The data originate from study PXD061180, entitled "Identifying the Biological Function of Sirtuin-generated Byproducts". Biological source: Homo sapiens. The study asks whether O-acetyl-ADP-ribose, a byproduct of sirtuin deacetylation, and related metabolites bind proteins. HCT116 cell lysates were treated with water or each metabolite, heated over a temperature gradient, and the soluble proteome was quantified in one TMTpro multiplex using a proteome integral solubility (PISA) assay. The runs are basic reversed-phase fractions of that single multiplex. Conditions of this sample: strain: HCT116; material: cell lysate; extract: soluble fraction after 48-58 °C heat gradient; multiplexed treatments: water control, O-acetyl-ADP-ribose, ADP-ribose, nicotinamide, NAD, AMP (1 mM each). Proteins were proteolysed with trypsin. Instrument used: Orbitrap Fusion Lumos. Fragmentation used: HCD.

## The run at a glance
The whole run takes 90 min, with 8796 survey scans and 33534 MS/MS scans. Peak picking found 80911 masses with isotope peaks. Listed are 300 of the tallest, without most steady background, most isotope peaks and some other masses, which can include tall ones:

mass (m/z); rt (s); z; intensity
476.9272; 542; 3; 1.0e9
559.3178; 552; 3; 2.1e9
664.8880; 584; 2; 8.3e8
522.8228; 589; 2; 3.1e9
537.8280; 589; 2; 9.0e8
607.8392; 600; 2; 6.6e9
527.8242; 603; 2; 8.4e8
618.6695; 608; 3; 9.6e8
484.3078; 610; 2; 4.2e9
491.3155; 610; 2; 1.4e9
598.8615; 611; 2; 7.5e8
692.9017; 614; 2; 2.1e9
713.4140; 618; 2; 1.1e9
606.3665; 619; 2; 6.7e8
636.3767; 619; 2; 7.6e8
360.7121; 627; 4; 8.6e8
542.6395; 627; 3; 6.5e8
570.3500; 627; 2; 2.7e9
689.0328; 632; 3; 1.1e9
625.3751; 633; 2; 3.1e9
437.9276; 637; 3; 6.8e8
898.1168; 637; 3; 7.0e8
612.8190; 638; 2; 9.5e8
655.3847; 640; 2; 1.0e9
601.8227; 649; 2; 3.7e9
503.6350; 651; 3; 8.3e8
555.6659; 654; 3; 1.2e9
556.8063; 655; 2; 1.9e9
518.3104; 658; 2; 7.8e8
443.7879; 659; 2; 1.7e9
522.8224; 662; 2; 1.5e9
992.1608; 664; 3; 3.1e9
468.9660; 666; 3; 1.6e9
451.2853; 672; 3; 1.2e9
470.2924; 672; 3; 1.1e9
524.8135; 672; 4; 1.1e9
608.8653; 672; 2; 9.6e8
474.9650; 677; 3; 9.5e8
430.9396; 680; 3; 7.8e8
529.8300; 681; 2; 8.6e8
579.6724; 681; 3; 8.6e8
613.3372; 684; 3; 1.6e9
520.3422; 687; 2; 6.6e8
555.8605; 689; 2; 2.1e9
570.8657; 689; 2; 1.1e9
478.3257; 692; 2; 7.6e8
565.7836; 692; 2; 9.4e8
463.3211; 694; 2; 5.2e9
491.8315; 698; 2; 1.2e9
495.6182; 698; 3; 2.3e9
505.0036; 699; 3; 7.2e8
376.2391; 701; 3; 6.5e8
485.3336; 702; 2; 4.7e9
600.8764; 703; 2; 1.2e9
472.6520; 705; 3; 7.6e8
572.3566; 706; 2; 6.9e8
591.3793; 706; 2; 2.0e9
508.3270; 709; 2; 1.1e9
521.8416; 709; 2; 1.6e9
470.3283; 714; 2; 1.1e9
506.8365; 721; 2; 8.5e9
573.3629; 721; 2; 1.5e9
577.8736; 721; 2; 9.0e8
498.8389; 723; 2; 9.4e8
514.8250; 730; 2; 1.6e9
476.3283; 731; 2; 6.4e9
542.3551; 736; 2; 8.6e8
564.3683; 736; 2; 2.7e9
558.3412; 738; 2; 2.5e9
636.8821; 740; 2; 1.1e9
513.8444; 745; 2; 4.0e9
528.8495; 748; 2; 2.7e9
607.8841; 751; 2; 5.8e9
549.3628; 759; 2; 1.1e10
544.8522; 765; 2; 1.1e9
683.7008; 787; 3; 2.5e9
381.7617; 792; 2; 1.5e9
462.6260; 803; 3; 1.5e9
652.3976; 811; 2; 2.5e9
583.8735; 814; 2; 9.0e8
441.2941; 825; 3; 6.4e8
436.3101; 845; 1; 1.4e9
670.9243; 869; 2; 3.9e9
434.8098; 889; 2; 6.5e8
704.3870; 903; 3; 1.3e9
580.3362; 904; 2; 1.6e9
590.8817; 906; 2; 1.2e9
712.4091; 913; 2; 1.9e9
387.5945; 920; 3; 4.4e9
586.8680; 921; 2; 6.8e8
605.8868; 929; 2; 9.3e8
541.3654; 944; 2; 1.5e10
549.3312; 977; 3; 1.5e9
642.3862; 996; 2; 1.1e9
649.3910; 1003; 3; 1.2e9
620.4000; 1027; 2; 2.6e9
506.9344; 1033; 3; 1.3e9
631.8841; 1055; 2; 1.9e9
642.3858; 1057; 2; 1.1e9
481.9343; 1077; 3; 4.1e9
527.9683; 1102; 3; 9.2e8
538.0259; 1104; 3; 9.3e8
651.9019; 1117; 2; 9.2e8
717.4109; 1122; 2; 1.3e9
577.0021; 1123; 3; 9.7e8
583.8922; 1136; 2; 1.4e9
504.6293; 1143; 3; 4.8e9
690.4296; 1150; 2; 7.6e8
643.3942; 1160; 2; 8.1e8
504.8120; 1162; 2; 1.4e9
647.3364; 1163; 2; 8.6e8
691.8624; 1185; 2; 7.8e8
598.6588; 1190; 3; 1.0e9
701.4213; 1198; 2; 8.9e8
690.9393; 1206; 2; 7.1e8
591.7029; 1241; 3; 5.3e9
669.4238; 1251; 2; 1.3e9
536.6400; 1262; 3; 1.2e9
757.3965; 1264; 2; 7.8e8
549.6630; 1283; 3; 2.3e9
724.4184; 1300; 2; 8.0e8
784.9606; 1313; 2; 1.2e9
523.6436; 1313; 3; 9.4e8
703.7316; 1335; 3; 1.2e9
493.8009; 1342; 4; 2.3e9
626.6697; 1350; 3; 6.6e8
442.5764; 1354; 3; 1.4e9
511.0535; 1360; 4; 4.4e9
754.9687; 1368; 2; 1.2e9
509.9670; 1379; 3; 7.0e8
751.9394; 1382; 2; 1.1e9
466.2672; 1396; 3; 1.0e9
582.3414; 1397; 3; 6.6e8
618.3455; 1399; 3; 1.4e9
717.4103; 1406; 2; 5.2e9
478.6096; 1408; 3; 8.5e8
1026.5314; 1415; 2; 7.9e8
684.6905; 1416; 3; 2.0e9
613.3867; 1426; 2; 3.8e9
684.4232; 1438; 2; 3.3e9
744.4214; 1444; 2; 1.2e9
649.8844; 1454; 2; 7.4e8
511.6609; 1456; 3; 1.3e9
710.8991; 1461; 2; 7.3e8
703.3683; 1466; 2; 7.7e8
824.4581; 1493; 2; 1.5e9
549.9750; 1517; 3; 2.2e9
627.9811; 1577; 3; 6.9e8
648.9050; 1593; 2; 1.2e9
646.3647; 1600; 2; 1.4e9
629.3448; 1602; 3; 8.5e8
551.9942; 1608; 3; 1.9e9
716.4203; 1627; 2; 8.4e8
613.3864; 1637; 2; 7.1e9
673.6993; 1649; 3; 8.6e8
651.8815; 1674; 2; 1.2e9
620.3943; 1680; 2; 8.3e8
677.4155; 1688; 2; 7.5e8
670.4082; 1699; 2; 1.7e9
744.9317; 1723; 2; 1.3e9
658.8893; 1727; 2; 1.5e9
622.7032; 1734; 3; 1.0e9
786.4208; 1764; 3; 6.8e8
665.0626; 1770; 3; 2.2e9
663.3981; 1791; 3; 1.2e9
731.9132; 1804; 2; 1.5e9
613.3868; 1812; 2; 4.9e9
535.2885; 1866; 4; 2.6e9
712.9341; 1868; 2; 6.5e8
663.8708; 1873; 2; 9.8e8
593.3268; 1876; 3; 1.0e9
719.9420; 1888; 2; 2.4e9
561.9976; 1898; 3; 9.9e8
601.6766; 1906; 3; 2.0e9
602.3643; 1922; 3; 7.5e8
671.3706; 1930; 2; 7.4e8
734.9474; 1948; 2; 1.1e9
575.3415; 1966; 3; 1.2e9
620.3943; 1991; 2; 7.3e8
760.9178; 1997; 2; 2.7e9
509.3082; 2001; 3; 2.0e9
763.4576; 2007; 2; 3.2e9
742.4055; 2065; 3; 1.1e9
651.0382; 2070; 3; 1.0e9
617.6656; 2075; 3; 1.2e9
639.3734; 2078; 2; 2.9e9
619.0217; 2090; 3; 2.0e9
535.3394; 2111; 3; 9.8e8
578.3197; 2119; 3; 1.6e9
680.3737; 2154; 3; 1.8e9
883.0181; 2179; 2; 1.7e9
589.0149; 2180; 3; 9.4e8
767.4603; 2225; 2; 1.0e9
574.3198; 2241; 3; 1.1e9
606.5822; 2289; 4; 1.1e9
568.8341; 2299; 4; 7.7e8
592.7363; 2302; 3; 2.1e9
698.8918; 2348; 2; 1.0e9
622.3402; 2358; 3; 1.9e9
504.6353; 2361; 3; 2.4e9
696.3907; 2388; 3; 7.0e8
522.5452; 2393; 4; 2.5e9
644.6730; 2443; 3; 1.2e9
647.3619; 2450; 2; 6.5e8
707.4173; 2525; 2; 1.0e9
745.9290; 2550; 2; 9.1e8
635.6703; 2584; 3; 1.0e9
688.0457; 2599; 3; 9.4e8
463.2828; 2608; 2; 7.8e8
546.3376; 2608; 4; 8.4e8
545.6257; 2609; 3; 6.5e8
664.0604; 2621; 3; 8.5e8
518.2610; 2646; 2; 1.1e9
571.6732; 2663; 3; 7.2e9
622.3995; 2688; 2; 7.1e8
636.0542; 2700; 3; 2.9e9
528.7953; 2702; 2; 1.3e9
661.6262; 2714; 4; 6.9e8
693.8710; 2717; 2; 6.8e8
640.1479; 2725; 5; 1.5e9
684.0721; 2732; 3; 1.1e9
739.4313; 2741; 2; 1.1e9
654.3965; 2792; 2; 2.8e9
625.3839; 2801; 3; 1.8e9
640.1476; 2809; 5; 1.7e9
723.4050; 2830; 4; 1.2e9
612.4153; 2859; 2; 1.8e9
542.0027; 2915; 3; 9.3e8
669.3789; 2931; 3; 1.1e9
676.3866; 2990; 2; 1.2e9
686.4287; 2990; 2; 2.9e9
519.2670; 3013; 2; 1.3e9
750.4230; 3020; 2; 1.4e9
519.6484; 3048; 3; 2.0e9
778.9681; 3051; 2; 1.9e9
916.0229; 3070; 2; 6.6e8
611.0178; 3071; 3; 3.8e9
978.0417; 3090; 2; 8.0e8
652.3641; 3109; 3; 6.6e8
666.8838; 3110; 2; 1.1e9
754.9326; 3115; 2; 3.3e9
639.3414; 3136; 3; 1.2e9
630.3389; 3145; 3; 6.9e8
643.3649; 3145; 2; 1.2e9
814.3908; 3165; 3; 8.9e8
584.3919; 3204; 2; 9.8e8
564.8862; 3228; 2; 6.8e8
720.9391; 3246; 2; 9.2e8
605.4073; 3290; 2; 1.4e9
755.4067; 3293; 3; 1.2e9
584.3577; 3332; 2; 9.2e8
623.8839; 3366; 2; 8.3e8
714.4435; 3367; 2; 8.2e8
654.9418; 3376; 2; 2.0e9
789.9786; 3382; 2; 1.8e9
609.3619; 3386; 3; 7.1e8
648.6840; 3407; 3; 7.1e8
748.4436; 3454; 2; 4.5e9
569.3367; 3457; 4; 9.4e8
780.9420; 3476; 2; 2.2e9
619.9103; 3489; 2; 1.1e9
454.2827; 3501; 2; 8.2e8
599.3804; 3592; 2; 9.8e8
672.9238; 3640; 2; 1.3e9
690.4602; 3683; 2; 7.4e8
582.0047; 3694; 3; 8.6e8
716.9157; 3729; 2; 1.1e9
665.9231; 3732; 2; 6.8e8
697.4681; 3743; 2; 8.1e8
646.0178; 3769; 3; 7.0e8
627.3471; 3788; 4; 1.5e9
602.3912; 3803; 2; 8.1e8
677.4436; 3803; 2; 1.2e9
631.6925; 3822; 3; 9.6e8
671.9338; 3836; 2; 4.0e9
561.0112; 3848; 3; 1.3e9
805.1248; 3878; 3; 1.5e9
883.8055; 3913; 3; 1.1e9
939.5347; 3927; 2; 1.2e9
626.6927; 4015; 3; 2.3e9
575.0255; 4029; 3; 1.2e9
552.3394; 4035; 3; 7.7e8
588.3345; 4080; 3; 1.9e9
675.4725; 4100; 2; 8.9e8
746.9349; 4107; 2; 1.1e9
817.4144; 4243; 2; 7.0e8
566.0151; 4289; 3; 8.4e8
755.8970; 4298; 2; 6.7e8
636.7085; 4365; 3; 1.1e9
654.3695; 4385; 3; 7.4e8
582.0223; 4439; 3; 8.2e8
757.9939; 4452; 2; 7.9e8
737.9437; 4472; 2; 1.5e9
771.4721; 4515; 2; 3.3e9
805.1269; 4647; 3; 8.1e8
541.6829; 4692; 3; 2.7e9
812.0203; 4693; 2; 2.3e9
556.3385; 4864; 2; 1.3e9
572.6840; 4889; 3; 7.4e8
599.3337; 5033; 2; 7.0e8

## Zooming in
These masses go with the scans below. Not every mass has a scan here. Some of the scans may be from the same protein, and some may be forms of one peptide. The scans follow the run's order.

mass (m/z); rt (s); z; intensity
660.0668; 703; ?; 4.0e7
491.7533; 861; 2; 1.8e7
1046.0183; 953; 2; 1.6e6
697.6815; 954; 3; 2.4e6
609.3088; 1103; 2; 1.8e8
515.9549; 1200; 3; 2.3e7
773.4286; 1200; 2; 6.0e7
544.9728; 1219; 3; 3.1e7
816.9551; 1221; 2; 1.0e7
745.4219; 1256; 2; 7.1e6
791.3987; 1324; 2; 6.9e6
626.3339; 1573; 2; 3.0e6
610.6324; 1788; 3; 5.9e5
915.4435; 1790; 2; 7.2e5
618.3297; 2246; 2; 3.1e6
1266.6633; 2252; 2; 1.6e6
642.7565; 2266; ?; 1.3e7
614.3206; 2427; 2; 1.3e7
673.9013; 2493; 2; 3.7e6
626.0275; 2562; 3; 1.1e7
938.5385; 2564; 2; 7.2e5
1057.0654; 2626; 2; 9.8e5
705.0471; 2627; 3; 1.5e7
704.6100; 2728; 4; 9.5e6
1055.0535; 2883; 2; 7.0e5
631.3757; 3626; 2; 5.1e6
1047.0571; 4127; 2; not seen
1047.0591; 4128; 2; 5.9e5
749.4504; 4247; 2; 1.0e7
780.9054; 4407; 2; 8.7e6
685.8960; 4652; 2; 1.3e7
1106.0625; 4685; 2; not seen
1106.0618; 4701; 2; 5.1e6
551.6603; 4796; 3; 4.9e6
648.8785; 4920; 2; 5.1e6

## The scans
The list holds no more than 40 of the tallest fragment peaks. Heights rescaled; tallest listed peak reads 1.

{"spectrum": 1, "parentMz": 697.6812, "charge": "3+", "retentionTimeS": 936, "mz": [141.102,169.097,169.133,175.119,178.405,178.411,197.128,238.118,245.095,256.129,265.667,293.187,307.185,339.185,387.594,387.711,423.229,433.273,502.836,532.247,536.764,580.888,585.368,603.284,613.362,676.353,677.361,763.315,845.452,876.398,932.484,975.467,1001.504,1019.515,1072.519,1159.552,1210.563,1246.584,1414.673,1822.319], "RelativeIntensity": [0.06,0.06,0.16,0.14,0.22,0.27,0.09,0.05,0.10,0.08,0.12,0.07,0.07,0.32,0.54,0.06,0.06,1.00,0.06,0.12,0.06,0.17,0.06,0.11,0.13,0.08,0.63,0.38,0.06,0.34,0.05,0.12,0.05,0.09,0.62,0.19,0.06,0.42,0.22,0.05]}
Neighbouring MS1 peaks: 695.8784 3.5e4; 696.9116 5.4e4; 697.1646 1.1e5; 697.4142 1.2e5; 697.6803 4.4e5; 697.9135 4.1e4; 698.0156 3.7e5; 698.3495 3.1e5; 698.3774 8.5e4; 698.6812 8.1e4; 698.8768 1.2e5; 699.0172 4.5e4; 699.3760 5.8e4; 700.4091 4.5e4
Ranking:
- [+304.2071]-QPM[+15.9949]PASSPVIC[+57.0215]AGGQDR	98%
From: Poly(rC)-binding protein 1 (PCBP1, Q15365)
Assigned peaks: int. PA-CO at 141.102; int. PA at 169.097; int. PV-CO at 169.133; y(1) at 175.119; int. PV at 197.128; y(4)²⁺ at 238.118; int. PM[+15.9949] at 245.095; int. PAS at 256.129; b(1) at 433.273; y(5) at 532.247; y(10)²⁺ at 536.764; y(6) at 603.284; b(3)-CH4SO at 613.362; b(3) at 677.361; y(7) at 763.315; b(5) at 845.452; y(8) at 876.398; b(6) at 932.484; y(9) at 975.467; b(7)-H2O at 1001.504; b(7) at 1019.515; y(10) at 1072.519; y(11) at 1159.552; y(12) at 1246.584; y(14) at 1414.673

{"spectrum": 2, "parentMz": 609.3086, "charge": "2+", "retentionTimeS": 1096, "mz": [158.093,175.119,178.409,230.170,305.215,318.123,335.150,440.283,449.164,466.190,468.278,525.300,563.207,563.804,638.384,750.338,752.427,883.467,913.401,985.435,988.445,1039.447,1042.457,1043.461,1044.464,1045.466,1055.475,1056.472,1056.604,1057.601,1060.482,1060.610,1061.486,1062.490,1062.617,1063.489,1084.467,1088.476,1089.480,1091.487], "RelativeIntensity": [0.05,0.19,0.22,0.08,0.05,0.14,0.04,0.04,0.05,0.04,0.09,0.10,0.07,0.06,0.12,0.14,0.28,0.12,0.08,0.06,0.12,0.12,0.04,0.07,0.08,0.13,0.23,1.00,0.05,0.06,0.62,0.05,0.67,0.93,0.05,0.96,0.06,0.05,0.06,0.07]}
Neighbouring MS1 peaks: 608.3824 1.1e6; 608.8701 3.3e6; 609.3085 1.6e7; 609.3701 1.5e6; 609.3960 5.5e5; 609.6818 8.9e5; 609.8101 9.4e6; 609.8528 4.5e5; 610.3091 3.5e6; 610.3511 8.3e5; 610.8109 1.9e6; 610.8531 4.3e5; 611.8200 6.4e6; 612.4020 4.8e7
Ranking:
- [+304.2071]-YGLNMC[+57.0215]R	99%
From: Small ribosomal subunit protein uS14 (RPS29, P62273)
Assigned peaks: y(1)-NH3 at 158.093; y(1) at 175.119; intact tag at 305.215; y(2)-NH3 at 318.123; y(2) at 335.150; a(1) at 440.283; y(3)-NH3 at 449.164; y(3) at 466.190; b(1) at 468.278; b(2) at 525.300; y(4)-NH3 at 563.207; b(3) at 638.384; y(6) at 750.338; b(4) at 752.427; b(5) at 883.467

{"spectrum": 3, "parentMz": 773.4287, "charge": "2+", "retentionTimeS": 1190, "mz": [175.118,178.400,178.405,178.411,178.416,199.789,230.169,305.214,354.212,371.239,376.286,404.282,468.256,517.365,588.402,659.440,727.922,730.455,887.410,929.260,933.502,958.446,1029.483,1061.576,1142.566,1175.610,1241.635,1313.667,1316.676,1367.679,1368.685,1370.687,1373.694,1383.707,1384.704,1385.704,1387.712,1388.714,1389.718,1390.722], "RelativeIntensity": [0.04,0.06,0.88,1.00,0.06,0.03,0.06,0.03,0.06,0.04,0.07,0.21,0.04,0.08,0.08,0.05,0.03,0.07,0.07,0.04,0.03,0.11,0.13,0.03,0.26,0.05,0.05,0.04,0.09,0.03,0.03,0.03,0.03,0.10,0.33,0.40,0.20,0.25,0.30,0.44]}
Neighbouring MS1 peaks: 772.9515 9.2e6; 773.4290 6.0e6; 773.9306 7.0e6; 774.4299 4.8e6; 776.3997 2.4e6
Ranking:
- [+304.2071]-VLAAGC[+57.0215]GQNPVR	99%
From: Acetyl-CoA acetyltransferase, cytosolic (ACAT2, Q9BWD1)
Assigned peaks: y(1) at 175.118; intact tag at 305.214; y(3)-NH3 at 354.212; y(3) at 371.239; a(1) at 376.286; b(1) at 404.282; y(4)-NH3 at 468.256; b(2) at 517.365; b(3) at 588.402; b(4) at 659.440; y(8) at 887.410; b(7) at 933.502; y(9) at 958.446; y(10) at 1029.483; b(8) at 1061.576; y(11) at 1142.566; b(9) at 1175.610

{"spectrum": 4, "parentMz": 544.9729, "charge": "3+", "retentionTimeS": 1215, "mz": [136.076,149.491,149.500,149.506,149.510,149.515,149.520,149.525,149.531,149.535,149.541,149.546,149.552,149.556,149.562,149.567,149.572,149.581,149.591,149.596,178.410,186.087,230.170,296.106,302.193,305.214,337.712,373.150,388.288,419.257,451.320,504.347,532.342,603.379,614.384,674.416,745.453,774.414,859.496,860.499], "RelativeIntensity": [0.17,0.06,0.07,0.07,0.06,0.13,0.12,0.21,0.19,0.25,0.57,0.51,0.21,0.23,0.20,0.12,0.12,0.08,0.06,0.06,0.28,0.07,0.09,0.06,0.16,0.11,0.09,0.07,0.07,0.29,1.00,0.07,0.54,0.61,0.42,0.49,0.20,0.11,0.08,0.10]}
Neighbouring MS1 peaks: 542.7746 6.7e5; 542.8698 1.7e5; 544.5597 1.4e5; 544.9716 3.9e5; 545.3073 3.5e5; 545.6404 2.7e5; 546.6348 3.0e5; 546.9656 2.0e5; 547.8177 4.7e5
Ranking:
- [+304.2071]-NLAAANC[+57.0215]YK[+304.2071]	99%
From: Adenosine kinase (ADK, P55263)
Assigned peaks: immonium Y at 136.076; int. AN at 186.087; intact tag at 305.214; b(1) at 419.257; y(1) at 451.320; a(2) at 504.347; b(2) at 532.342; b(3) at 603.379; y(2) at 614.384; b(4) at 674.416; b(5) at 745.453; y(3) at 774.414; b(6) at 859.496

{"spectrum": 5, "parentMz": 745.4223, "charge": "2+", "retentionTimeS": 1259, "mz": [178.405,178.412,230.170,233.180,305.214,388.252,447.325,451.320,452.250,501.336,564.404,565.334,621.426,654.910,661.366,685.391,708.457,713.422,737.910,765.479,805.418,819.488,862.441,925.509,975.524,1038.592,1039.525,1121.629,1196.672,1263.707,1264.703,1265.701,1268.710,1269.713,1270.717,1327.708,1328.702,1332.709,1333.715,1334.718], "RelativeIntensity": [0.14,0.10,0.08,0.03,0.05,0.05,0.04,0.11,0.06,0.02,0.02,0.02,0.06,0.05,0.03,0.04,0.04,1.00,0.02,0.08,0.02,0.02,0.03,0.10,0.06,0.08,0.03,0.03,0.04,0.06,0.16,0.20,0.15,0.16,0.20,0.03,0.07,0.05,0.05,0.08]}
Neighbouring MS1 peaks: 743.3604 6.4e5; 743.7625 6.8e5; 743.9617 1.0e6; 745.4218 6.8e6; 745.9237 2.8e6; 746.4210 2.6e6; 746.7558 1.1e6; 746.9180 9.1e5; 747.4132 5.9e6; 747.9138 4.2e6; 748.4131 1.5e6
Ranking:
- [+304.2071]-M[+15.9949]IC[+57.0215]GSGLK[+304.2071]	99%
From: Acetyl-CoA acetyltransferase, cytosolic (ACAT2, Q9BWD1)
Assigned peaks: intact tag at 305.214; y(1) at 451.320; b(1) at 452.250; b(2)-CH4SO at 501.336; y(2) at 564.404; b(2) at 565.334; y(3) at 621.426; b(3)-CH4SO at 661.366; y(4) at 708.457; parent-CH4SO²⁺ at 713.422; y(5) at 765.479; b(5)-CH4SO at 805.418; b(6)-CH4SO at 862.441; y(6) at 925.509; b(7)-CH4SO at 975.524; y(7) at 1038.592; b(7) at 1039.525

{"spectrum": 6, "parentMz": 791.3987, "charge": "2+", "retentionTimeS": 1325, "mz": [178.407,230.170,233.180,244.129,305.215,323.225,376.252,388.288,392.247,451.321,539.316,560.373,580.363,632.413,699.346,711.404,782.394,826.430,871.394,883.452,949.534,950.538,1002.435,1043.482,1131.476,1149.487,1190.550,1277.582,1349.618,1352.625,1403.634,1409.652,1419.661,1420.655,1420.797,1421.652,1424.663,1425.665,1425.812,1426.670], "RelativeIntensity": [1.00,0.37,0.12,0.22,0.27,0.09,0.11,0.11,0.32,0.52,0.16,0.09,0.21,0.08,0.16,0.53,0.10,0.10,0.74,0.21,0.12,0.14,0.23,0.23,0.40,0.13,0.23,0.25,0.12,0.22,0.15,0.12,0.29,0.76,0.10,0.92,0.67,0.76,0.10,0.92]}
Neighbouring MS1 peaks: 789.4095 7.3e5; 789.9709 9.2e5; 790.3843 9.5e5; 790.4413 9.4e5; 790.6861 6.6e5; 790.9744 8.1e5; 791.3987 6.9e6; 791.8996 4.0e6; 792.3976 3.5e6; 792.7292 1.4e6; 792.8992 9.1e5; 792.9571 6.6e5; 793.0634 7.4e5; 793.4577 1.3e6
Ranking:
- [+304.2071]-SFC[+57.0215]GDMEK[+304.2071]	99%
From: Apoptosis inhibitor 5 (API5, Q9BZZ5)
Assigned peaks: intact tag at 305.215; b(1) at 392.247; y(1) at 451.321; b(2) at 539.316; y(2) at 580.363; b(3) at 699.346; y(3) at 711.404; parent-H2O²⁺ at 782.394; y(4) at 826.430; b(5) at 871.394; y(5) at 883.452; b(6) at 1002.435; y(6) at 1043.482; b(7) at 1131.476; y(7) at 1190.550

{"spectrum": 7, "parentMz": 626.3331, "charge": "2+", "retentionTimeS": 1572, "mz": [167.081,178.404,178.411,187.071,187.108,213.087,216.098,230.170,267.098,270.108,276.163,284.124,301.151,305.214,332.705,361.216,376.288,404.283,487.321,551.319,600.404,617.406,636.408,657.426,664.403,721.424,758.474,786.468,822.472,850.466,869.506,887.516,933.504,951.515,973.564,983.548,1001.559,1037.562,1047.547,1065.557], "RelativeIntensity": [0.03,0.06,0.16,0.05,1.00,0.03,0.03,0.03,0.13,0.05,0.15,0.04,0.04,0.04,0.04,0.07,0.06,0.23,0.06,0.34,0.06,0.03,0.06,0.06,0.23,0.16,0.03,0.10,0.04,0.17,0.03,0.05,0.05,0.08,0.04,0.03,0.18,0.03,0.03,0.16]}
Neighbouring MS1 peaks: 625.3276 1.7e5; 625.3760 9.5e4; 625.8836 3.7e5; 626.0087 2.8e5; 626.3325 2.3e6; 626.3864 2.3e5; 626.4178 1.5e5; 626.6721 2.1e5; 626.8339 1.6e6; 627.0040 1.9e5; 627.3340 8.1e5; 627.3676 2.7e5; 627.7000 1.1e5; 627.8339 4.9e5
Ranking:
- [+304.2071]-VM[+15.9949]LGETNPA	99%
From: Nucleoside diphosphate kinase A (NME1, P15531) (or a close relative)
Assigned peaks: int. GE at 187.071; y(2) at 187.108; int. TN at 216.098; y(3)-NH3 at 284.124; y(3) at 301.151; intact tag at 305.214; a(1) at 376.288; b(1) at 404.283; b(2)-CH4SO at 487.321; b(2) at 551.319; b(3)-CH4SO at 600.404; a(3) at 636.408; b(4)-CH4SO at 657.426; b(3) at 664.403; b(4) at 721.424; b(5)-CH4SO at 786.468; a(5) at 822.472; b(5) at 850.466; b(6)-CH4SO at 887.516; b(6)-H2O at 933.504; b(6) at 951.515; b(7)-CH4SO at 1001.559; a(7) at 1037.562; b(7)-H2O at 1047.547; b(7) at 1065.557

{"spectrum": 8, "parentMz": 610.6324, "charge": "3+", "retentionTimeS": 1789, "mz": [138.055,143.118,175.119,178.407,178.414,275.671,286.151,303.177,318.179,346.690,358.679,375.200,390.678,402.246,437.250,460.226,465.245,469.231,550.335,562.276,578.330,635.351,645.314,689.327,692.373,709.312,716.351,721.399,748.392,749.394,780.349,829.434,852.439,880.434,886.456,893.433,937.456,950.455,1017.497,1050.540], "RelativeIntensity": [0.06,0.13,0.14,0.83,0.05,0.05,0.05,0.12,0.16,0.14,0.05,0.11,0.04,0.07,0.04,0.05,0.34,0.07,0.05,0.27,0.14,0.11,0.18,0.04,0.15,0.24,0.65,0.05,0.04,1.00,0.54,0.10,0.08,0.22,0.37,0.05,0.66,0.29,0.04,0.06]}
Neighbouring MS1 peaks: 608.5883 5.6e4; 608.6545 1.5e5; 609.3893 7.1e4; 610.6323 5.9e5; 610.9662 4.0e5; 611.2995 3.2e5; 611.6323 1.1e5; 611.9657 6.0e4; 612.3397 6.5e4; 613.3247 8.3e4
Ranking:
- [+304.2071]-C[+57.0215]IGGGMGIAM[+15.9949]C[+57.0215]VQR	99%
From: Acetyl-CoA acetyltransferase, cytosolic (ACAT2, Q9BWD1)
Assigned peaks: y(1) at 175.119; y(2)-NH3 at 286.151; y(2) at 303.177; y(6)-CH4SO²⁺ at 358.679; y(6)²⁺ at 390.678; y(3) at 402.246; a(1) at 437.250; b(1) at 465.245; a(2) at 550.335; y(4) at 562.276; b(2) at 578.330; b(3) at 635.351; y(5)-CH4SO at 645.314; b(4) at 692.373; y(5) at 709.312; y(6)-CH4SO at 716.351; a(5) at 721.399; b(5) at 749.394; y(6) at 780.349; y(7)-CH4SO at 829.434; a(6) at 852.439; b(6) at 880.434; y(8)-CH4SO at 886.456; y(7) at 893.433; b(7) at 937.456; y(8) at 950.455; y(9)-CH4SO at 1017.497; b(8) at 1050.540

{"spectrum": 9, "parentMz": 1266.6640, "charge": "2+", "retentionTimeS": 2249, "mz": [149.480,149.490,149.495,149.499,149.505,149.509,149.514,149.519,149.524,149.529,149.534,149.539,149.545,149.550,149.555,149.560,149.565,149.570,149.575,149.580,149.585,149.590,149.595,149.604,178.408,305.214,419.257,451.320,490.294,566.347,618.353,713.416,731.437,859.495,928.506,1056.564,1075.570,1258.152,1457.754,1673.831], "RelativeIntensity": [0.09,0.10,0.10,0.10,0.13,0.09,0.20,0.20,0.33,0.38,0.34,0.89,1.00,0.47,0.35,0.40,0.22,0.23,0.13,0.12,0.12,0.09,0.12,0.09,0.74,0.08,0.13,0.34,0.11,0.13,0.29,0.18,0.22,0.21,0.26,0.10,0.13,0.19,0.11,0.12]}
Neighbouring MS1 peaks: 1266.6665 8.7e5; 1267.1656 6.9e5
Ranking:
- [+304.2071]-NAQLQSESNSLQSQFDK[+304.2071]	99%
From: Coiled-coil domain-containing protein 186 (CCDC186, Q7Z3E2)
Assigned peaks: intact tag at 305.214; b(1) at 419.257; y(1) at 451.320; b(2) at 490.294; y(2) at 566.347; b(3) at 618.353; y(3) at 713.416; b(4) at 731.437; b(5) at 859.495; y(5) at 928.506; y(6) at 1056.564; b(7) at 1075.570; parent-NH3²⁺ at 1258.152; y(10) at 1457.754; y(12) at 1673.831

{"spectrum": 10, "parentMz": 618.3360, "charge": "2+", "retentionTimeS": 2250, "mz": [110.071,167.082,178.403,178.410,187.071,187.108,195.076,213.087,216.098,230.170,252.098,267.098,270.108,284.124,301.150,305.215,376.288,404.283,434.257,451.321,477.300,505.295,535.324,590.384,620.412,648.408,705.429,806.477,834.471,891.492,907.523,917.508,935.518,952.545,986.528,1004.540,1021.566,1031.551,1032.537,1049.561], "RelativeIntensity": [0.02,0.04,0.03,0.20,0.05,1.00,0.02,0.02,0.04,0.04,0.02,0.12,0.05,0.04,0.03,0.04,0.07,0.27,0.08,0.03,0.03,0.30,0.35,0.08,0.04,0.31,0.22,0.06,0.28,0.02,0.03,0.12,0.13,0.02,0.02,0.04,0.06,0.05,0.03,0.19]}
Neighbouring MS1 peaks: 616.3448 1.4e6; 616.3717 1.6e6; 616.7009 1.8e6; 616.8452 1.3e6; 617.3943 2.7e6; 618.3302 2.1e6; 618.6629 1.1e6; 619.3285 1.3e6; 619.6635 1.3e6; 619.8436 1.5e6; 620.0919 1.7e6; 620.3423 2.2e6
Relative to scan 7, this peptide measures about 15.99 Da lighter. Recurring here: scan 7's b(1), y(2) and y(3). Shifted by that mass: scan 7's b(2) to 535.324, b(3) to 648.408, b(4) to 705.429, b(5) to 834.471, b(6) to 935.518.
Ranking:
- [+304.2071]-VMLGETNPA	99%
From: Nucleoside diphosphate kinase A (NME1, P15531) (or a close relative)
Assigned peaks: int. GE at 187.071; y(2) at 187.108; int. TN at 216.098; y(3)-NH3 at 284.124; y(3) at 301.150; intact tag at 305.215; a(1) at 376.288; b(1) at 404.283; b(2) at 535.324; a(3) at 620.412; b(3) at 648.408; b(4) at 705.429; a(5) at 806.477; b(5) at 834.471; a(6) at 907.523; b(6)-H2O at 917.508; b(6) at 935.518; a(7) at 1021.566; b(7)-H2O at 1031.551; b(7)-NH3 at 1032.537; b(7) at 1049.561

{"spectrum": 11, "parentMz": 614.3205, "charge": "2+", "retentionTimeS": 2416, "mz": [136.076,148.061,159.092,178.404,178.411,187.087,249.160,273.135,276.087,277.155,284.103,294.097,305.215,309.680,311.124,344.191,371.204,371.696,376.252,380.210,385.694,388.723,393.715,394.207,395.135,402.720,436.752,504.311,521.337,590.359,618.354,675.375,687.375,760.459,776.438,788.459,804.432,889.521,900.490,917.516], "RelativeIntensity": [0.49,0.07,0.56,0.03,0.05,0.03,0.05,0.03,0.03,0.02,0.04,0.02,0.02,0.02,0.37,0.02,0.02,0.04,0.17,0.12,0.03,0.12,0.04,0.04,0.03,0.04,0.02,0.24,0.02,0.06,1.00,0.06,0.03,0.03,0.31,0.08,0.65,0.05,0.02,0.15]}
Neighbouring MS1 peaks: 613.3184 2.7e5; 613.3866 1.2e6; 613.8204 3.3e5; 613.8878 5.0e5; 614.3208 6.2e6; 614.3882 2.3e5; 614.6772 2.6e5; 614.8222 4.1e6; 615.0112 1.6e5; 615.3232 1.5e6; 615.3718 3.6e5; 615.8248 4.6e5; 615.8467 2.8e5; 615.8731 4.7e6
Ranking:
- [+304.2071]-AQNWIYE	99%
From: Nucleoside diphosphate kinase A (NME1, P15531)
Assigned peaks: immonium Y at 136.076; y(1) at 148.061; immonium W at 159.092; int. IY-CO at 249.160; int. IY at 277.155; intact tag at 305.215; y(2) at 311.124; b(1) at 376.252; b(2) at 504.311; a(3) at 590.359; b(3) at 618.354; a(4) at 776.438; b(4) at 804.432; a(5) at 889.521; b(5)-NH3 at 900.490; b(5) at 917.516

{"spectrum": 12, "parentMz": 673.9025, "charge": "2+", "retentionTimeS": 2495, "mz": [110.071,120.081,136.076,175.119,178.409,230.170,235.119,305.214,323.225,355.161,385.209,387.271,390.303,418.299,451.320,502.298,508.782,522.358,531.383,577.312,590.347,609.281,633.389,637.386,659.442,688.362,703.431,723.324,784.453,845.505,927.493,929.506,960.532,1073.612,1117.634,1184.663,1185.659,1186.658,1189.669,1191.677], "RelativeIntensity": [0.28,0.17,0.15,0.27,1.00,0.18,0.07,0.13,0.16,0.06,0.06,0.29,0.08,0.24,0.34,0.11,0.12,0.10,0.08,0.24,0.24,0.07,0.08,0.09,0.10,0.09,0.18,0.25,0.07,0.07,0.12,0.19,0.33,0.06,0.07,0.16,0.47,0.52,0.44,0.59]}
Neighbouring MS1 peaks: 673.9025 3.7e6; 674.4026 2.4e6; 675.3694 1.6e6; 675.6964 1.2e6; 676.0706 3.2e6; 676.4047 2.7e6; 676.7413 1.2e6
Ranking:
- [+304.2071]-ILQGEDIVR	99%
From: Apoptosis inhibitor 5 (API5, Q9BZZ5)
Assigned peaks: y(1) at 175.119; intact tag at 305.214; y(3) at 387.271; a(1) at 390.303; b(1) at 418.299; y(4) at 502.298; b(2) at 531.383; b(3) at 659.442; y(6) at 688.362; b(5) at 845.505; y(8) at 929.506; b(6) at 960.532; b(7) at 1073.612

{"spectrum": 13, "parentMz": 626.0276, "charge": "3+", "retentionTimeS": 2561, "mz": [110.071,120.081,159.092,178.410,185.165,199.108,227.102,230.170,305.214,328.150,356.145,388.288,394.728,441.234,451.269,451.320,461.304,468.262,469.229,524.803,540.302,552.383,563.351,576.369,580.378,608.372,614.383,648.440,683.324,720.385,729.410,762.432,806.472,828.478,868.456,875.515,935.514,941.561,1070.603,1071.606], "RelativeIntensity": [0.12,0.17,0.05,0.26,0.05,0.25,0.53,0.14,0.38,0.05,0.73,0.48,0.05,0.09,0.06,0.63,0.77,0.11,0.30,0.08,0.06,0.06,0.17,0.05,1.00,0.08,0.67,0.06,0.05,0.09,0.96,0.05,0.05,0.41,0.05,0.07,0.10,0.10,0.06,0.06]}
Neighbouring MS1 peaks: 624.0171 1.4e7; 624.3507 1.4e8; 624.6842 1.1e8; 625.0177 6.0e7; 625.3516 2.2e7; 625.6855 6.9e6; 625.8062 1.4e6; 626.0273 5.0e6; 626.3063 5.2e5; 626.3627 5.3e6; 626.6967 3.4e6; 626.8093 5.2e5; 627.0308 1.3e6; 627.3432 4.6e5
Ranking:
- FK[+304.2071]PEELVDYK[+304.2071]	99%
From: a variant or close relative of Nucleoside diphosphate kinase A (NME1, P15531)
Assigned peaks: immonium F at 120.081; int. PE-CO at 199.108; int. PE at 227.102; intact tag at 305.214; int. PEE at 356.145; y(1) at 451.320; b(5)²⁺ at 468.262; int. PEEL at 469.229; b(6)²⁺ at 524.803; a(2) at 552.383; b(2)-NH3 at 563.351; b(2) at 580.378; y(2) at 614.383; int. PEELVD at 683.324; y(3) at 729.410; b(4) at 806.472; y(4) at 828.478; b(5) at 935.514; y(5) at 941.561; y(6) at 1070.603; y(6) M+1 at 1071.606

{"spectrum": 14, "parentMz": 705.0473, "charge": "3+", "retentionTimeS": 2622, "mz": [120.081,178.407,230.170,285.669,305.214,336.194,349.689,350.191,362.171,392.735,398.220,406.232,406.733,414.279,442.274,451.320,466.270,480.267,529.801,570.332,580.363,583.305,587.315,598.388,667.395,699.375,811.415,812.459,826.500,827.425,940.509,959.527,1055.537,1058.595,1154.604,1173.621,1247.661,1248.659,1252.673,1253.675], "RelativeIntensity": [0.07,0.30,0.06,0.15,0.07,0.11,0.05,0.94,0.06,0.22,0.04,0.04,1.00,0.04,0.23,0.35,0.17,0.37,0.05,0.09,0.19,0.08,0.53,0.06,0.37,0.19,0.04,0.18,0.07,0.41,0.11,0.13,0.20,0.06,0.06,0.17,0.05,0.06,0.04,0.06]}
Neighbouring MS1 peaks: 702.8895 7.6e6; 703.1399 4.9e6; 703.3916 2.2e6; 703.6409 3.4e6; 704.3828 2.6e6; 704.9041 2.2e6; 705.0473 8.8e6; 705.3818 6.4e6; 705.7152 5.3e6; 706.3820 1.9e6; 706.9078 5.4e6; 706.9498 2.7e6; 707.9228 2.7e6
Ranking:
- [+304.2071]-HQELFVDIC[+57.0215]SEK[+304.2071]	99%
From: Coiled-coil domain-containing protein 186 (CCDC186, Q7Z3E2)
Assigned peaks: immonium F at 120.081; b(2)²⁺ at 285.669; intact tag at 305.214; b(3)²⁺ at 350.191; int. FVD at 362.171; b(4)-NH3²⁺ at 398.220; b(4)²⁺ at 406.733; a(1) at 414.279; b(1) at 442.274; y(1) at 451.320; b(5)²⁺ at 480.267; b(6)²⁺ at 529.801; b(2) at 570.332; y(2) at 580.363; b(7)²⁺ at 587.315; y(3) at 667.395; b(3) at 699.375; b(4) at 812.459; y(4) at 827.425; y(5) at 940.509; b(5) at 959.527; y(6) at 1055.537; b(6) at 1058.595; y(7) at 1154.604; b(7) at 1173.621

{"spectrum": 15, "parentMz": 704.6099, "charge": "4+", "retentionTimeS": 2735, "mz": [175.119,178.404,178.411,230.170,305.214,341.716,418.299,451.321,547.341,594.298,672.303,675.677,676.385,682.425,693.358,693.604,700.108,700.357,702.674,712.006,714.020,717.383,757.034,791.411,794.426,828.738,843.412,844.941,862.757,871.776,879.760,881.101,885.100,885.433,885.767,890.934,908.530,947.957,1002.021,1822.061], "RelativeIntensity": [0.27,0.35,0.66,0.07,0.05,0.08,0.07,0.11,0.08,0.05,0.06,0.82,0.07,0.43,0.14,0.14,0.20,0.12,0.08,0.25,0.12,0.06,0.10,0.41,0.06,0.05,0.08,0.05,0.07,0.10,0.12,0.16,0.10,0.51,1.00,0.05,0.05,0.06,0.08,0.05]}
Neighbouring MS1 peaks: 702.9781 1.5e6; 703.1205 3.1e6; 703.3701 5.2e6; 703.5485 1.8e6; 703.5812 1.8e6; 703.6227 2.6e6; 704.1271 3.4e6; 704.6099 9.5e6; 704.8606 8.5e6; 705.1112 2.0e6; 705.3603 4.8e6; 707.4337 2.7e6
Ranking:
- [+304.2071]-LEEDINSSMTNSTAASRPPVTLR with a sodium ion in place of a proton (+21.982 Da) (unlocalised)	40%
From: Poly(rC)-binding protein 1 (PCBP1, Q15365), if the peptide is right
Assigned peaks: y(1) at 175.119; intact tag at 305.214; y(6)²⁺ at 341.716; b(1) at 418.299; b(2) at 547.341; b(3) at 676.385; y(6) at 682.425; parent-H2O⁴⁺ at 700.108; parent-NH3⁴⁺ at 700.357; y(20)³⁺ at 714.020; y(21)³⁺ at 757.034; y(16)²⁺ at 844.941; y(8)-NH3 at 908.530; y(19)²⁺ at 1002.021

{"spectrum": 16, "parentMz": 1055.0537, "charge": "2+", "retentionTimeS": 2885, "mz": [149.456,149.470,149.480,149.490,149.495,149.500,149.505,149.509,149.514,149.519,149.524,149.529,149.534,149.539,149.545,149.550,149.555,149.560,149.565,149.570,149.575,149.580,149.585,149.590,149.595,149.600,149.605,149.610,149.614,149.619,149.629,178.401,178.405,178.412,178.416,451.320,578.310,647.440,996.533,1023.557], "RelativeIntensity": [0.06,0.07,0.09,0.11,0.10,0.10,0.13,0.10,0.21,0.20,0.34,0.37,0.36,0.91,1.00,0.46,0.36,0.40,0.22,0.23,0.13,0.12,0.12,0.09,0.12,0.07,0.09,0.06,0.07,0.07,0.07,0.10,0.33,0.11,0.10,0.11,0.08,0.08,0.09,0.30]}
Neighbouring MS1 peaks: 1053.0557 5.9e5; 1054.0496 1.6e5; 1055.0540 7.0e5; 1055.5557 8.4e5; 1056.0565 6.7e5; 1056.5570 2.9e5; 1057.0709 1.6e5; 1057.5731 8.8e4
Ranking:
- [+304.2071]-ASDFSLEASVAEM[+15.9949]K[+304.2071]	60%
From: Kinetochore-associated protein DSN1 homolog (DSN1, Q9H410), if the peptide is right
Assigned peaks: y(1) at 451.320; b(3) at 578.310

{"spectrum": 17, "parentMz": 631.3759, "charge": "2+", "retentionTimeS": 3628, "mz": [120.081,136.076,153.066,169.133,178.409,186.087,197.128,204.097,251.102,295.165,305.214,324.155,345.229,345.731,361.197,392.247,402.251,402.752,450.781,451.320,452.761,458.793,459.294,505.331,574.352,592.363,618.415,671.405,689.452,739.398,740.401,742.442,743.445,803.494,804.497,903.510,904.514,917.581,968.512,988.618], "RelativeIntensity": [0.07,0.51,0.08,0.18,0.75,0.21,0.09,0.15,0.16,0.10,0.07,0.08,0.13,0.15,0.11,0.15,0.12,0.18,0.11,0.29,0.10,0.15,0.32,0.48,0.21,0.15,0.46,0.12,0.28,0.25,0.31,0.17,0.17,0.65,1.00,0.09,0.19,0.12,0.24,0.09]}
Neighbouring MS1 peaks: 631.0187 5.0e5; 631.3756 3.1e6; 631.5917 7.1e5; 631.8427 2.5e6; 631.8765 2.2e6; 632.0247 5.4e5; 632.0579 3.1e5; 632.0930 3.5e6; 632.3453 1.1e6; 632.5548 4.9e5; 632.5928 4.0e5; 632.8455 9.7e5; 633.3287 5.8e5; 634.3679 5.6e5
Ranking:
- [+304.2071]-SLIANLAAAN	99%
From: Adenosine kinase (ADK, P55263)
Assigned peaks: y(2)-H2O at 186.087; y(2) at 204.097; intact tag at 305.214; b(1) at 392.247; b(2) at 505.331; b(3) at 618.415; b(4) at 689.452; b(5) at 803.494

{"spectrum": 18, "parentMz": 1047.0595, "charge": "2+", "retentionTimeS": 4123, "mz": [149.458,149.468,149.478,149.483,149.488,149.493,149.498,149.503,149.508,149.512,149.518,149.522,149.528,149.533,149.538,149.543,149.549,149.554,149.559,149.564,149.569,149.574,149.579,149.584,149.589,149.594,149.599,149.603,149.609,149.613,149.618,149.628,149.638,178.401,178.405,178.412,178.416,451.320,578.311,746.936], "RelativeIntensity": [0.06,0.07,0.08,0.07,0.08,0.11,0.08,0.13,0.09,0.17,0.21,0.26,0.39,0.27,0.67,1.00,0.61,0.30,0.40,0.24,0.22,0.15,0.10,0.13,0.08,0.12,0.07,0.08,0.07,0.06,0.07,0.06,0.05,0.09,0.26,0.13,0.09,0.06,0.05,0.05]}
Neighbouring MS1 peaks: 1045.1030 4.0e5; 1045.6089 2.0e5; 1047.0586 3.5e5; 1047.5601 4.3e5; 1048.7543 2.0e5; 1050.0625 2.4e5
Ranking:
- [+304.2071]-ASDFSLEASVAEMK[+304.2071]	60%
From: Kinetochore-associated protein DSN1 homolog (DSN1, Q9H410), if the peptide is right
Assigned peaks: y(1) at 451.320; b(3) at 578.311

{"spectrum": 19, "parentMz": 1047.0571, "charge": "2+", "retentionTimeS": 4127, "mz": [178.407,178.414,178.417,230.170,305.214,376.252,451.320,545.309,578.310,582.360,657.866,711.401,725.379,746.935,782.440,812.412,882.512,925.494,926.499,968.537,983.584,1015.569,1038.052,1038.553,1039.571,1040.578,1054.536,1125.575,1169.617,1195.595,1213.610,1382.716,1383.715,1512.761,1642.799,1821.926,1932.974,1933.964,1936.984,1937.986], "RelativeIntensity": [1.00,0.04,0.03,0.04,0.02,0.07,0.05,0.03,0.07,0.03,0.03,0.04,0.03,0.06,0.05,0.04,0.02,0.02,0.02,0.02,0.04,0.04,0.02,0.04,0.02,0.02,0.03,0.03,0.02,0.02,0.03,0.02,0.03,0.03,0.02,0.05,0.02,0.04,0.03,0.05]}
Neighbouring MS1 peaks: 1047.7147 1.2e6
Ranking:
- [+304.2071]-ASDFSLEASVAEMK[+304.2071]	99%
From: Kinetochore-associated protein DSN1 homolog (DSN1, Q9H410)
Assigned peaks: intact tag at 305.214; b(1) at 376.252; y(1) at 451.320; b(3) at 578.310; y(2) at 582.360; y(3) at 711.401; b(4) at 725.379; y(4) at 782.440; b(5) at 812.412; b(6) at 925.494; b(6) M+1 at 926.499; y(6) at 968.537; parent-H2O²⁺ at 1038.052; parent-NH3²⁺ at 1038.553; y(7) at 1039.571; y(7) M+1 at 1040.578; b(7) at 1054.536; b(8) at 1125.575; b(11) at 1382.716; b(11) M+1 at 1383.715; b(13) at 1642.799

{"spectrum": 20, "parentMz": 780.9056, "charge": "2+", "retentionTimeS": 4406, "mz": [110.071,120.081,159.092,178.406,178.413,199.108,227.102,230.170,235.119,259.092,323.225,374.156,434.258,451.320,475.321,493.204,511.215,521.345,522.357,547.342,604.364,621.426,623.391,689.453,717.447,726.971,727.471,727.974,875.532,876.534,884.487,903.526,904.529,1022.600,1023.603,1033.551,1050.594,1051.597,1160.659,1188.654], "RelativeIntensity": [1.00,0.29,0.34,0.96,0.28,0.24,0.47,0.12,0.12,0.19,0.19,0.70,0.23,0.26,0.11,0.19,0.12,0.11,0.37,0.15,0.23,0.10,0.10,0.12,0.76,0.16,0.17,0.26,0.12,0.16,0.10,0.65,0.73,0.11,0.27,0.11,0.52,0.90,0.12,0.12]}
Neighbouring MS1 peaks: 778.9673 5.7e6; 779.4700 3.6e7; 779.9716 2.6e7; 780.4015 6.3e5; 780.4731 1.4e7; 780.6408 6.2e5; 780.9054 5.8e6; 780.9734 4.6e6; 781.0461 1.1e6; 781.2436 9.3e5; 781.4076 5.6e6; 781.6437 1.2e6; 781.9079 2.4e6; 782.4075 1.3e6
Ranking:
- [+304.2071]-EIGLWFHPEE	99%
From: Nucleoside diphosphate kinase A (NME1, P15531)
Assigned peaks: immonium H at 110.071; immonium F at 120.081; immonium W at 159.092; int. PE-CO at 199.108; int. PE at 227.102; int. HP at 235.119; y(2)-H2O at 259.092; y(3) at 374.156; b(1) at 434.258; y(4)-H2O at 493.204; y(4) at 511.215; b(2) at 547.342; b(3) at 604.364; a(4) at 689.453; b(4) at 717.447; a(5) at 875.532; b(5) at 903.526; b(5) M+1 at 904.529; a(6) at 1022.600; b(6) at 1050.594

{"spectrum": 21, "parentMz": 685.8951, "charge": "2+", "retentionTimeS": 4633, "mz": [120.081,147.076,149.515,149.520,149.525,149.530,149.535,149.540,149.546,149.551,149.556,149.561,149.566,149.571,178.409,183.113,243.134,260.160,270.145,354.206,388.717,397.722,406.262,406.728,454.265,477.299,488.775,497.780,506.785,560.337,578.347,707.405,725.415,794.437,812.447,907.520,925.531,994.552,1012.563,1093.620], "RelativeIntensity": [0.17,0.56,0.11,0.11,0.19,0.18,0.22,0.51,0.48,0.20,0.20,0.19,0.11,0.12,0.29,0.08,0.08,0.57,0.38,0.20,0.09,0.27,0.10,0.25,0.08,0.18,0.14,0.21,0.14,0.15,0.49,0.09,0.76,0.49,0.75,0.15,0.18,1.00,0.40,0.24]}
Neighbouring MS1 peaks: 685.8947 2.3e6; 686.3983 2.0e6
Ranking:
- [+304.2071]-TATFSISVLQ	99%
From: Eukaryotic initiation factor 4A-III (EIF4A3, P38919)
Assigned peaks: immonium F at 120.081; y(1) at 147.076; y(2)-NH3 at 243.134; y(2) at 260.160; b(1) at 406.262; b(2) at 477.299; b(3)-H2O at 560.337; b(3) at 578.347; b(4)-H2O at 707.405; b(4) at 725.415; b(5)-H2O at 794.437; b(5) at 812.447; b(6)-H2O at 907.520; b(6) at 925.531; b(7)-H2O at 994.552; b(7) at 1012.563; b(8)-H2O at 1093.620

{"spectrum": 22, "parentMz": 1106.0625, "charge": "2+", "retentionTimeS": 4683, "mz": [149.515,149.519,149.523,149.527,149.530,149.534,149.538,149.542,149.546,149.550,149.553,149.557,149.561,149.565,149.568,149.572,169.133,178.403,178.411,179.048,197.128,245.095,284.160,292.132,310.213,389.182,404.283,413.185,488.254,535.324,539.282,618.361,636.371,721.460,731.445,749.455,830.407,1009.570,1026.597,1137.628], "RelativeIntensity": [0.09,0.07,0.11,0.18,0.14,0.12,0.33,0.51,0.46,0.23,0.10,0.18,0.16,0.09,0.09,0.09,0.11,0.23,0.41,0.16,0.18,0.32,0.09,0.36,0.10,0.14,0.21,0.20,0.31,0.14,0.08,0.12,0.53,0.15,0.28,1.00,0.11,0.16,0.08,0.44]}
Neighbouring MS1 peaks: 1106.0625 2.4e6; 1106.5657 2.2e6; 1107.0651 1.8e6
Ranking:
- [+304.2071]-VMTIPYQPM[+15.9949]PASSPVIC[+57.0215]	95%
From: Poly(rC)-binding protein 1 (PCBP1, Q15365)
Assigned peaks: int. PV-CO at 169.133; y(1) at 179.048; int. PV at 197.128; int. PM[+15.9949] at 245.095; int. SPV at 284.160; y(2) at 292.132; int. PVI at 310.213; int. PYQ at 389.182; b(1) at 404.283; int. PM[+15.9949]PA at 413.185; y(4) at 488.254; b(2) at 535.324; int. PASSPV at 539.282; b(3)-H2O at 618.361; b(3) at 636.371; a(4) at 721.460; b(4)-H2O at 731.445; b(4) at 749.455; y(8) at 830.407; b(6) at 1009.570; b(7) at 1137.628

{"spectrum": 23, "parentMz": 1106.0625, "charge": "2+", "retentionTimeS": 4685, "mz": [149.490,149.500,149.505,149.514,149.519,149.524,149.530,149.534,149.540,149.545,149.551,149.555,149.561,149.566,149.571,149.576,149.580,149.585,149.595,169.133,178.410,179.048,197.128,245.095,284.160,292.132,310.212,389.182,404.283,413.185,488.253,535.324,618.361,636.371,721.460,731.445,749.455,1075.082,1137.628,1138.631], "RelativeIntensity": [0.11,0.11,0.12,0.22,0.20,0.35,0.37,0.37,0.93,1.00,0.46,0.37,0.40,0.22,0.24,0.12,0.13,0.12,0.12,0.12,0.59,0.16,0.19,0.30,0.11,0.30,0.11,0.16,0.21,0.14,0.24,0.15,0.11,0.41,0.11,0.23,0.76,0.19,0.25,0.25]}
Same precursor as scan 22 and at about the same time. Recurring here: scan 22's b(1), b(2), b(3), b(4), b(7), y(1), y(2) and y(4).
Ranking:
- [+304.2071]-VMTIPYQPM[+15.9949]PASSPVIC[+57.0215]	95%
From: Poly(rC)-binding protein 1 (PCBP1, Q15365)
Assigned peaks: y(1) at 179.048; int. SPV at 284.160; y(2) at 292.132; int. PVI at 310.212; int. PYQ at 389.182; b(1) at 404.283; int. PM[+15.9949]PA at 413.185; y(4) at 488.253; b(2) at 535.324; b(3)-H2O at 618.361; b(3) at 636.371; a(4) at 721.460; b(4)-H2O at 731.445; b(4) at 749.455; b(7) at 1137.628; b(7) M+1 at 1138.631

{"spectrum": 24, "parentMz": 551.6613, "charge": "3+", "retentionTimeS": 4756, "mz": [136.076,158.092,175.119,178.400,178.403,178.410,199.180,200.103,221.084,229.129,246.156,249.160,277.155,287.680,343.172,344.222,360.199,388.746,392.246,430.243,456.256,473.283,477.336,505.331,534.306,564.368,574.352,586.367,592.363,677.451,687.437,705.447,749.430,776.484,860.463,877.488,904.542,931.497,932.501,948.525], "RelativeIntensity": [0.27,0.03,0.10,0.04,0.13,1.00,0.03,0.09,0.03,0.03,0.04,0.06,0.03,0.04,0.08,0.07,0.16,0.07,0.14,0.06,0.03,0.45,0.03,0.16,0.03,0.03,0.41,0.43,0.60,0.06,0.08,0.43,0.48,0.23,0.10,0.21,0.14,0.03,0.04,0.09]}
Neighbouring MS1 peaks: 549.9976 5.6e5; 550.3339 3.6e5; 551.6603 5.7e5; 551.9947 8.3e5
Ranking:
- [+304.2071]-SISLAQYLINAR	99%
From: Poly(rC)-binding protein 1 (PCBP1, Q15365)
Assigned peaks: immonium Y at 136.076; y(1)-NH3 at 158.092; y(1) at 175.119; int. AQ at 200.103; y(2)-NH3 at 229.129; y(2) at 246.156; int. YL-CO at 249.160; int. YL at 277.155; y(3)-NH3 at 343.172; y(3) at 360.199; b(1) at 392.246; y(4)-NH3 at 456.256; y(4) at 473.283; a(2) at 477.336; b(2) at 505.331; a(3) at 564.368; b(3)-H2O at 574.352; y(5) at 586.367; b(3) at 592.363; a(4) at 677.451; b(4)-H2O at 687.437; b(4) at 705.447; y(6) at 749.430; b(5) at 776.484; y(7)-NH3 at 860.463; y(7) at 877.488; b(6) at 904.542; y(8)-NH3 at 931.497; y(8) at 948.525

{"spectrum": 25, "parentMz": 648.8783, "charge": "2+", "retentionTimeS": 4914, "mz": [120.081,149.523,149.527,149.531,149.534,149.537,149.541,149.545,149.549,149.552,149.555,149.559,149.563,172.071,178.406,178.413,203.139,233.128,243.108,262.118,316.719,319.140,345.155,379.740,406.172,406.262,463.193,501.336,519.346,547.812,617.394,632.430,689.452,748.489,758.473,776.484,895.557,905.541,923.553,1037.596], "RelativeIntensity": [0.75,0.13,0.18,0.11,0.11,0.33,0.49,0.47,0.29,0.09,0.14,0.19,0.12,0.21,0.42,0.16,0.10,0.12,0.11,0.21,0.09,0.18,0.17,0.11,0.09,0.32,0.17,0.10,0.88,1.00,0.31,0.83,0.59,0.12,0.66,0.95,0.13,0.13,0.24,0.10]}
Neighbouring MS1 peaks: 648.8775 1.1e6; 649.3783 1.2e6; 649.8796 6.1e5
Ranking:
- [+304.2071]-TIIGSFNGAL	99%
From: Acetyl-CoA acetyltransferase, cytosolic (ACAT2, Q9BWD1)
Assigned peaks: immonium F at 120.081; int. NG at 172.071; y(2) at 203.139; int. NGA at 243.108; int. FN at 262.118; int. FNG at 319.140; int. GSFN at 406.172; b(1) at 406.262; b(2)-H2O at 501.336; b(2) at 519.346; b(3) at 632.430; b(4) at 689.452; a(5) at 748.489; b(5)-H2O at 758.473; b(5) at 776.484; a(6) at 895.557; b(6)-H2O at 905.541; b(6) at 923.553; b(7) at 1037.596

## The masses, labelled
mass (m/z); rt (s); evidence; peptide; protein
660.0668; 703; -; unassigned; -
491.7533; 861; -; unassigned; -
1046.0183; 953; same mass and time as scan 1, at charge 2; [+304.2071]-QPM[+15.9949]PASSPVIC[+57.0215]AGGQDR; PCBP1
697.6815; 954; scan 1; [+304.2071]-QPM[+15.9949]PASSPVIC[+57.0215]AGGQDR; PCBP1
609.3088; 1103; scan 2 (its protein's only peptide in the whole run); [+304.2071]-YGLNMC[+57.0215]R; RPS29 (rests on one peptide)
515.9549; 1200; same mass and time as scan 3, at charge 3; [+304.2071]-VLAAGC[+57.0215]GQNPVR; ACAT2
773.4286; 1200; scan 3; [+304.2071]-VLAAGC[+57.0215]GQNPVR; ACAT2
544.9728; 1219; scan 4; [+304.2071]-NLAAANC[+57.0215]YK[+304.2071]; ADK
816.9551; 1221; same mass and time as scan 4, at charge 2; [+304.2071]-NLAAANC[+57.0215]YK[+304.2071]; ADK
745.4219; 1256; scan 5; [+304.2071]-M[+15.9949]IC[+57.0215]GSGLK[+304.2071]; ACAT2
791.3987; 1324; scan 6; [+304.2071]-SFC[+57.0215]GDMEK[+304.2071]; API5
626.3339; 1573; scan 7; [+304.2071]-VM[+15.9949]LGETNPA; NME1 (or a close relative)
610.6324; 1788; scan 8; [+304.2071]-C[+57.0215]IGGGMGIAM[+15.9949]C[+57.0215]VQR; ACAT2
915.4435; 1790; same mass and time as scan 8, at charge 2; [+304.2071]-C[+57.0215]IGGGMGIAM[+15.9949]C[+57.0215]VQR; ACAT2
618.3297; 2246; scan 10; [+304.2071]-VMLGETNPA; NME1 (or a close relative)
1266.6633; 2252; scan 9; [+304.2071]-NAQLQSESNSLQSQFDK[+304.2071]; CCDC186
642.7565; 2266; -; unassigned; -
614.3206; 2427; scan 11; [+304.2071]-AQNWIYE; NME1
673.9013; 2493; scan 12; [+304.2071]-ILQGEDIVR; API5
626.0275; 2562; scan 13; FK[+304.2071]PEELVDYK[+304.2071]; a variant or close relative of NME1
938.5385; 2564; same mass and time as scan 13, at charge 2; FK[+304.2071]PEELVDYK[+304.2071]; a variant or close relative of NME1
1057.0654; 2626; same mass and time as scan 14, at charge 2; [+304.2071]-HQELFVDIC[+57.0215]SEK[+304.2071]; CCDC186
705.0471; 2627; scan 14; [+304.2071]-HQELFVDIC[+57.0215]SEK[+304.2071]; CCDC186
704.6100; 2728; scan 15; [+304.2071]-LEEDINSSMTNSTAASRPPVTLR, carrying a sodium ion in place of a proton (+21.982 Da) at an undetermined site (only a guess); PCBP1, if the peptide is right
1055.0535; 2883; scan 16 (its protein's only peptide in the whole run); [+304.2071]-ASDFSLEASVAEM[+15.9949]K[+304.2071] (uncertain); DSN1, if the peptide is right (rests on one peptide)
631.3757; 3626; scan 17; [+304.2071]-SLIANLAAAN; ADK
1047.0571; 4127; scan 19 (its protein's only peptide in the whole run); [+304.2071]-ASDFSLEASVAEMK[+304.2071]; DSN1 (rests on one peptide)
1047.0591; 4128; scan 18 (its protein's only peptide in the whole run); [+304.2071]-ASDFSLEASVAEMK[+304.2071] (uncertain); DSN1, if the peptide is right (rests on one peptide)
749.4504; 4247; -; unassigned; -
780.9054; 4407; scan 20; [+304.2071]-EIGLWFHPEE; NME1
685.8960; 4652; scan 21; [+304.2071]-TATFSISVLQ; EIF4A3
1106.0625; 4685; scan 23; [+304.2071]-VMTIPYQPM[+15.9949]PASSPVIC[+57.0215]; PCBP1
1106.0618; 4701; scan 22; [+304.2071]-VMTIPYQPM[+15.9949]PASSPVIC[+57.0215]; PCBP1
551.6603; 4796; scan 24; [+304.2071]-SISLAQYLINAR; PCBP1
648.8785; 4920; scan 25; [+304.2071]-TIIGSFNGAL; ACAT2

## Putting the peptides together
- Scans 1, 22, 23 and 24: 3 peptides of Poly(rC)-binding protein 1 (PCBP1, Q15365). These scans cover residues 178-200 and 335-346 of its 356 residues. Scan 15 may belong here too.
- Scans 3, 5, 8 and 25: 4 peptides of Acetyl-CoA acetyltransferase, cytosolic (ACAT2, Q9BWD1). These scans cover residues 16-25, 60-71, 90-97 and 383-396 of its 397 residues.
- Scans 4 and 17: 2 peptides of Adenosine kinase (ADK, P55263). These scans cover residues 150-162 of its 362 residues.
- Scans 6 and 12: 2 peptides of Apoptosis inhibitor 5 (API5, Q9BZZ5). These scans cover residues 140-148 and 295-302 of its 524 residues.
- Scans 7, 10, 11, 13 and 20: 4 peptides of Nucleoside diphosphate kinase A (NME1, P15531) or of its close relatives.
- Scans 9 and 14: 2 peptides of Coiled-coil domain-containing protein 186 (CCDC186, Q7Z3E2). These scans cover residues 219-230 and 599-615 of its 898 residues.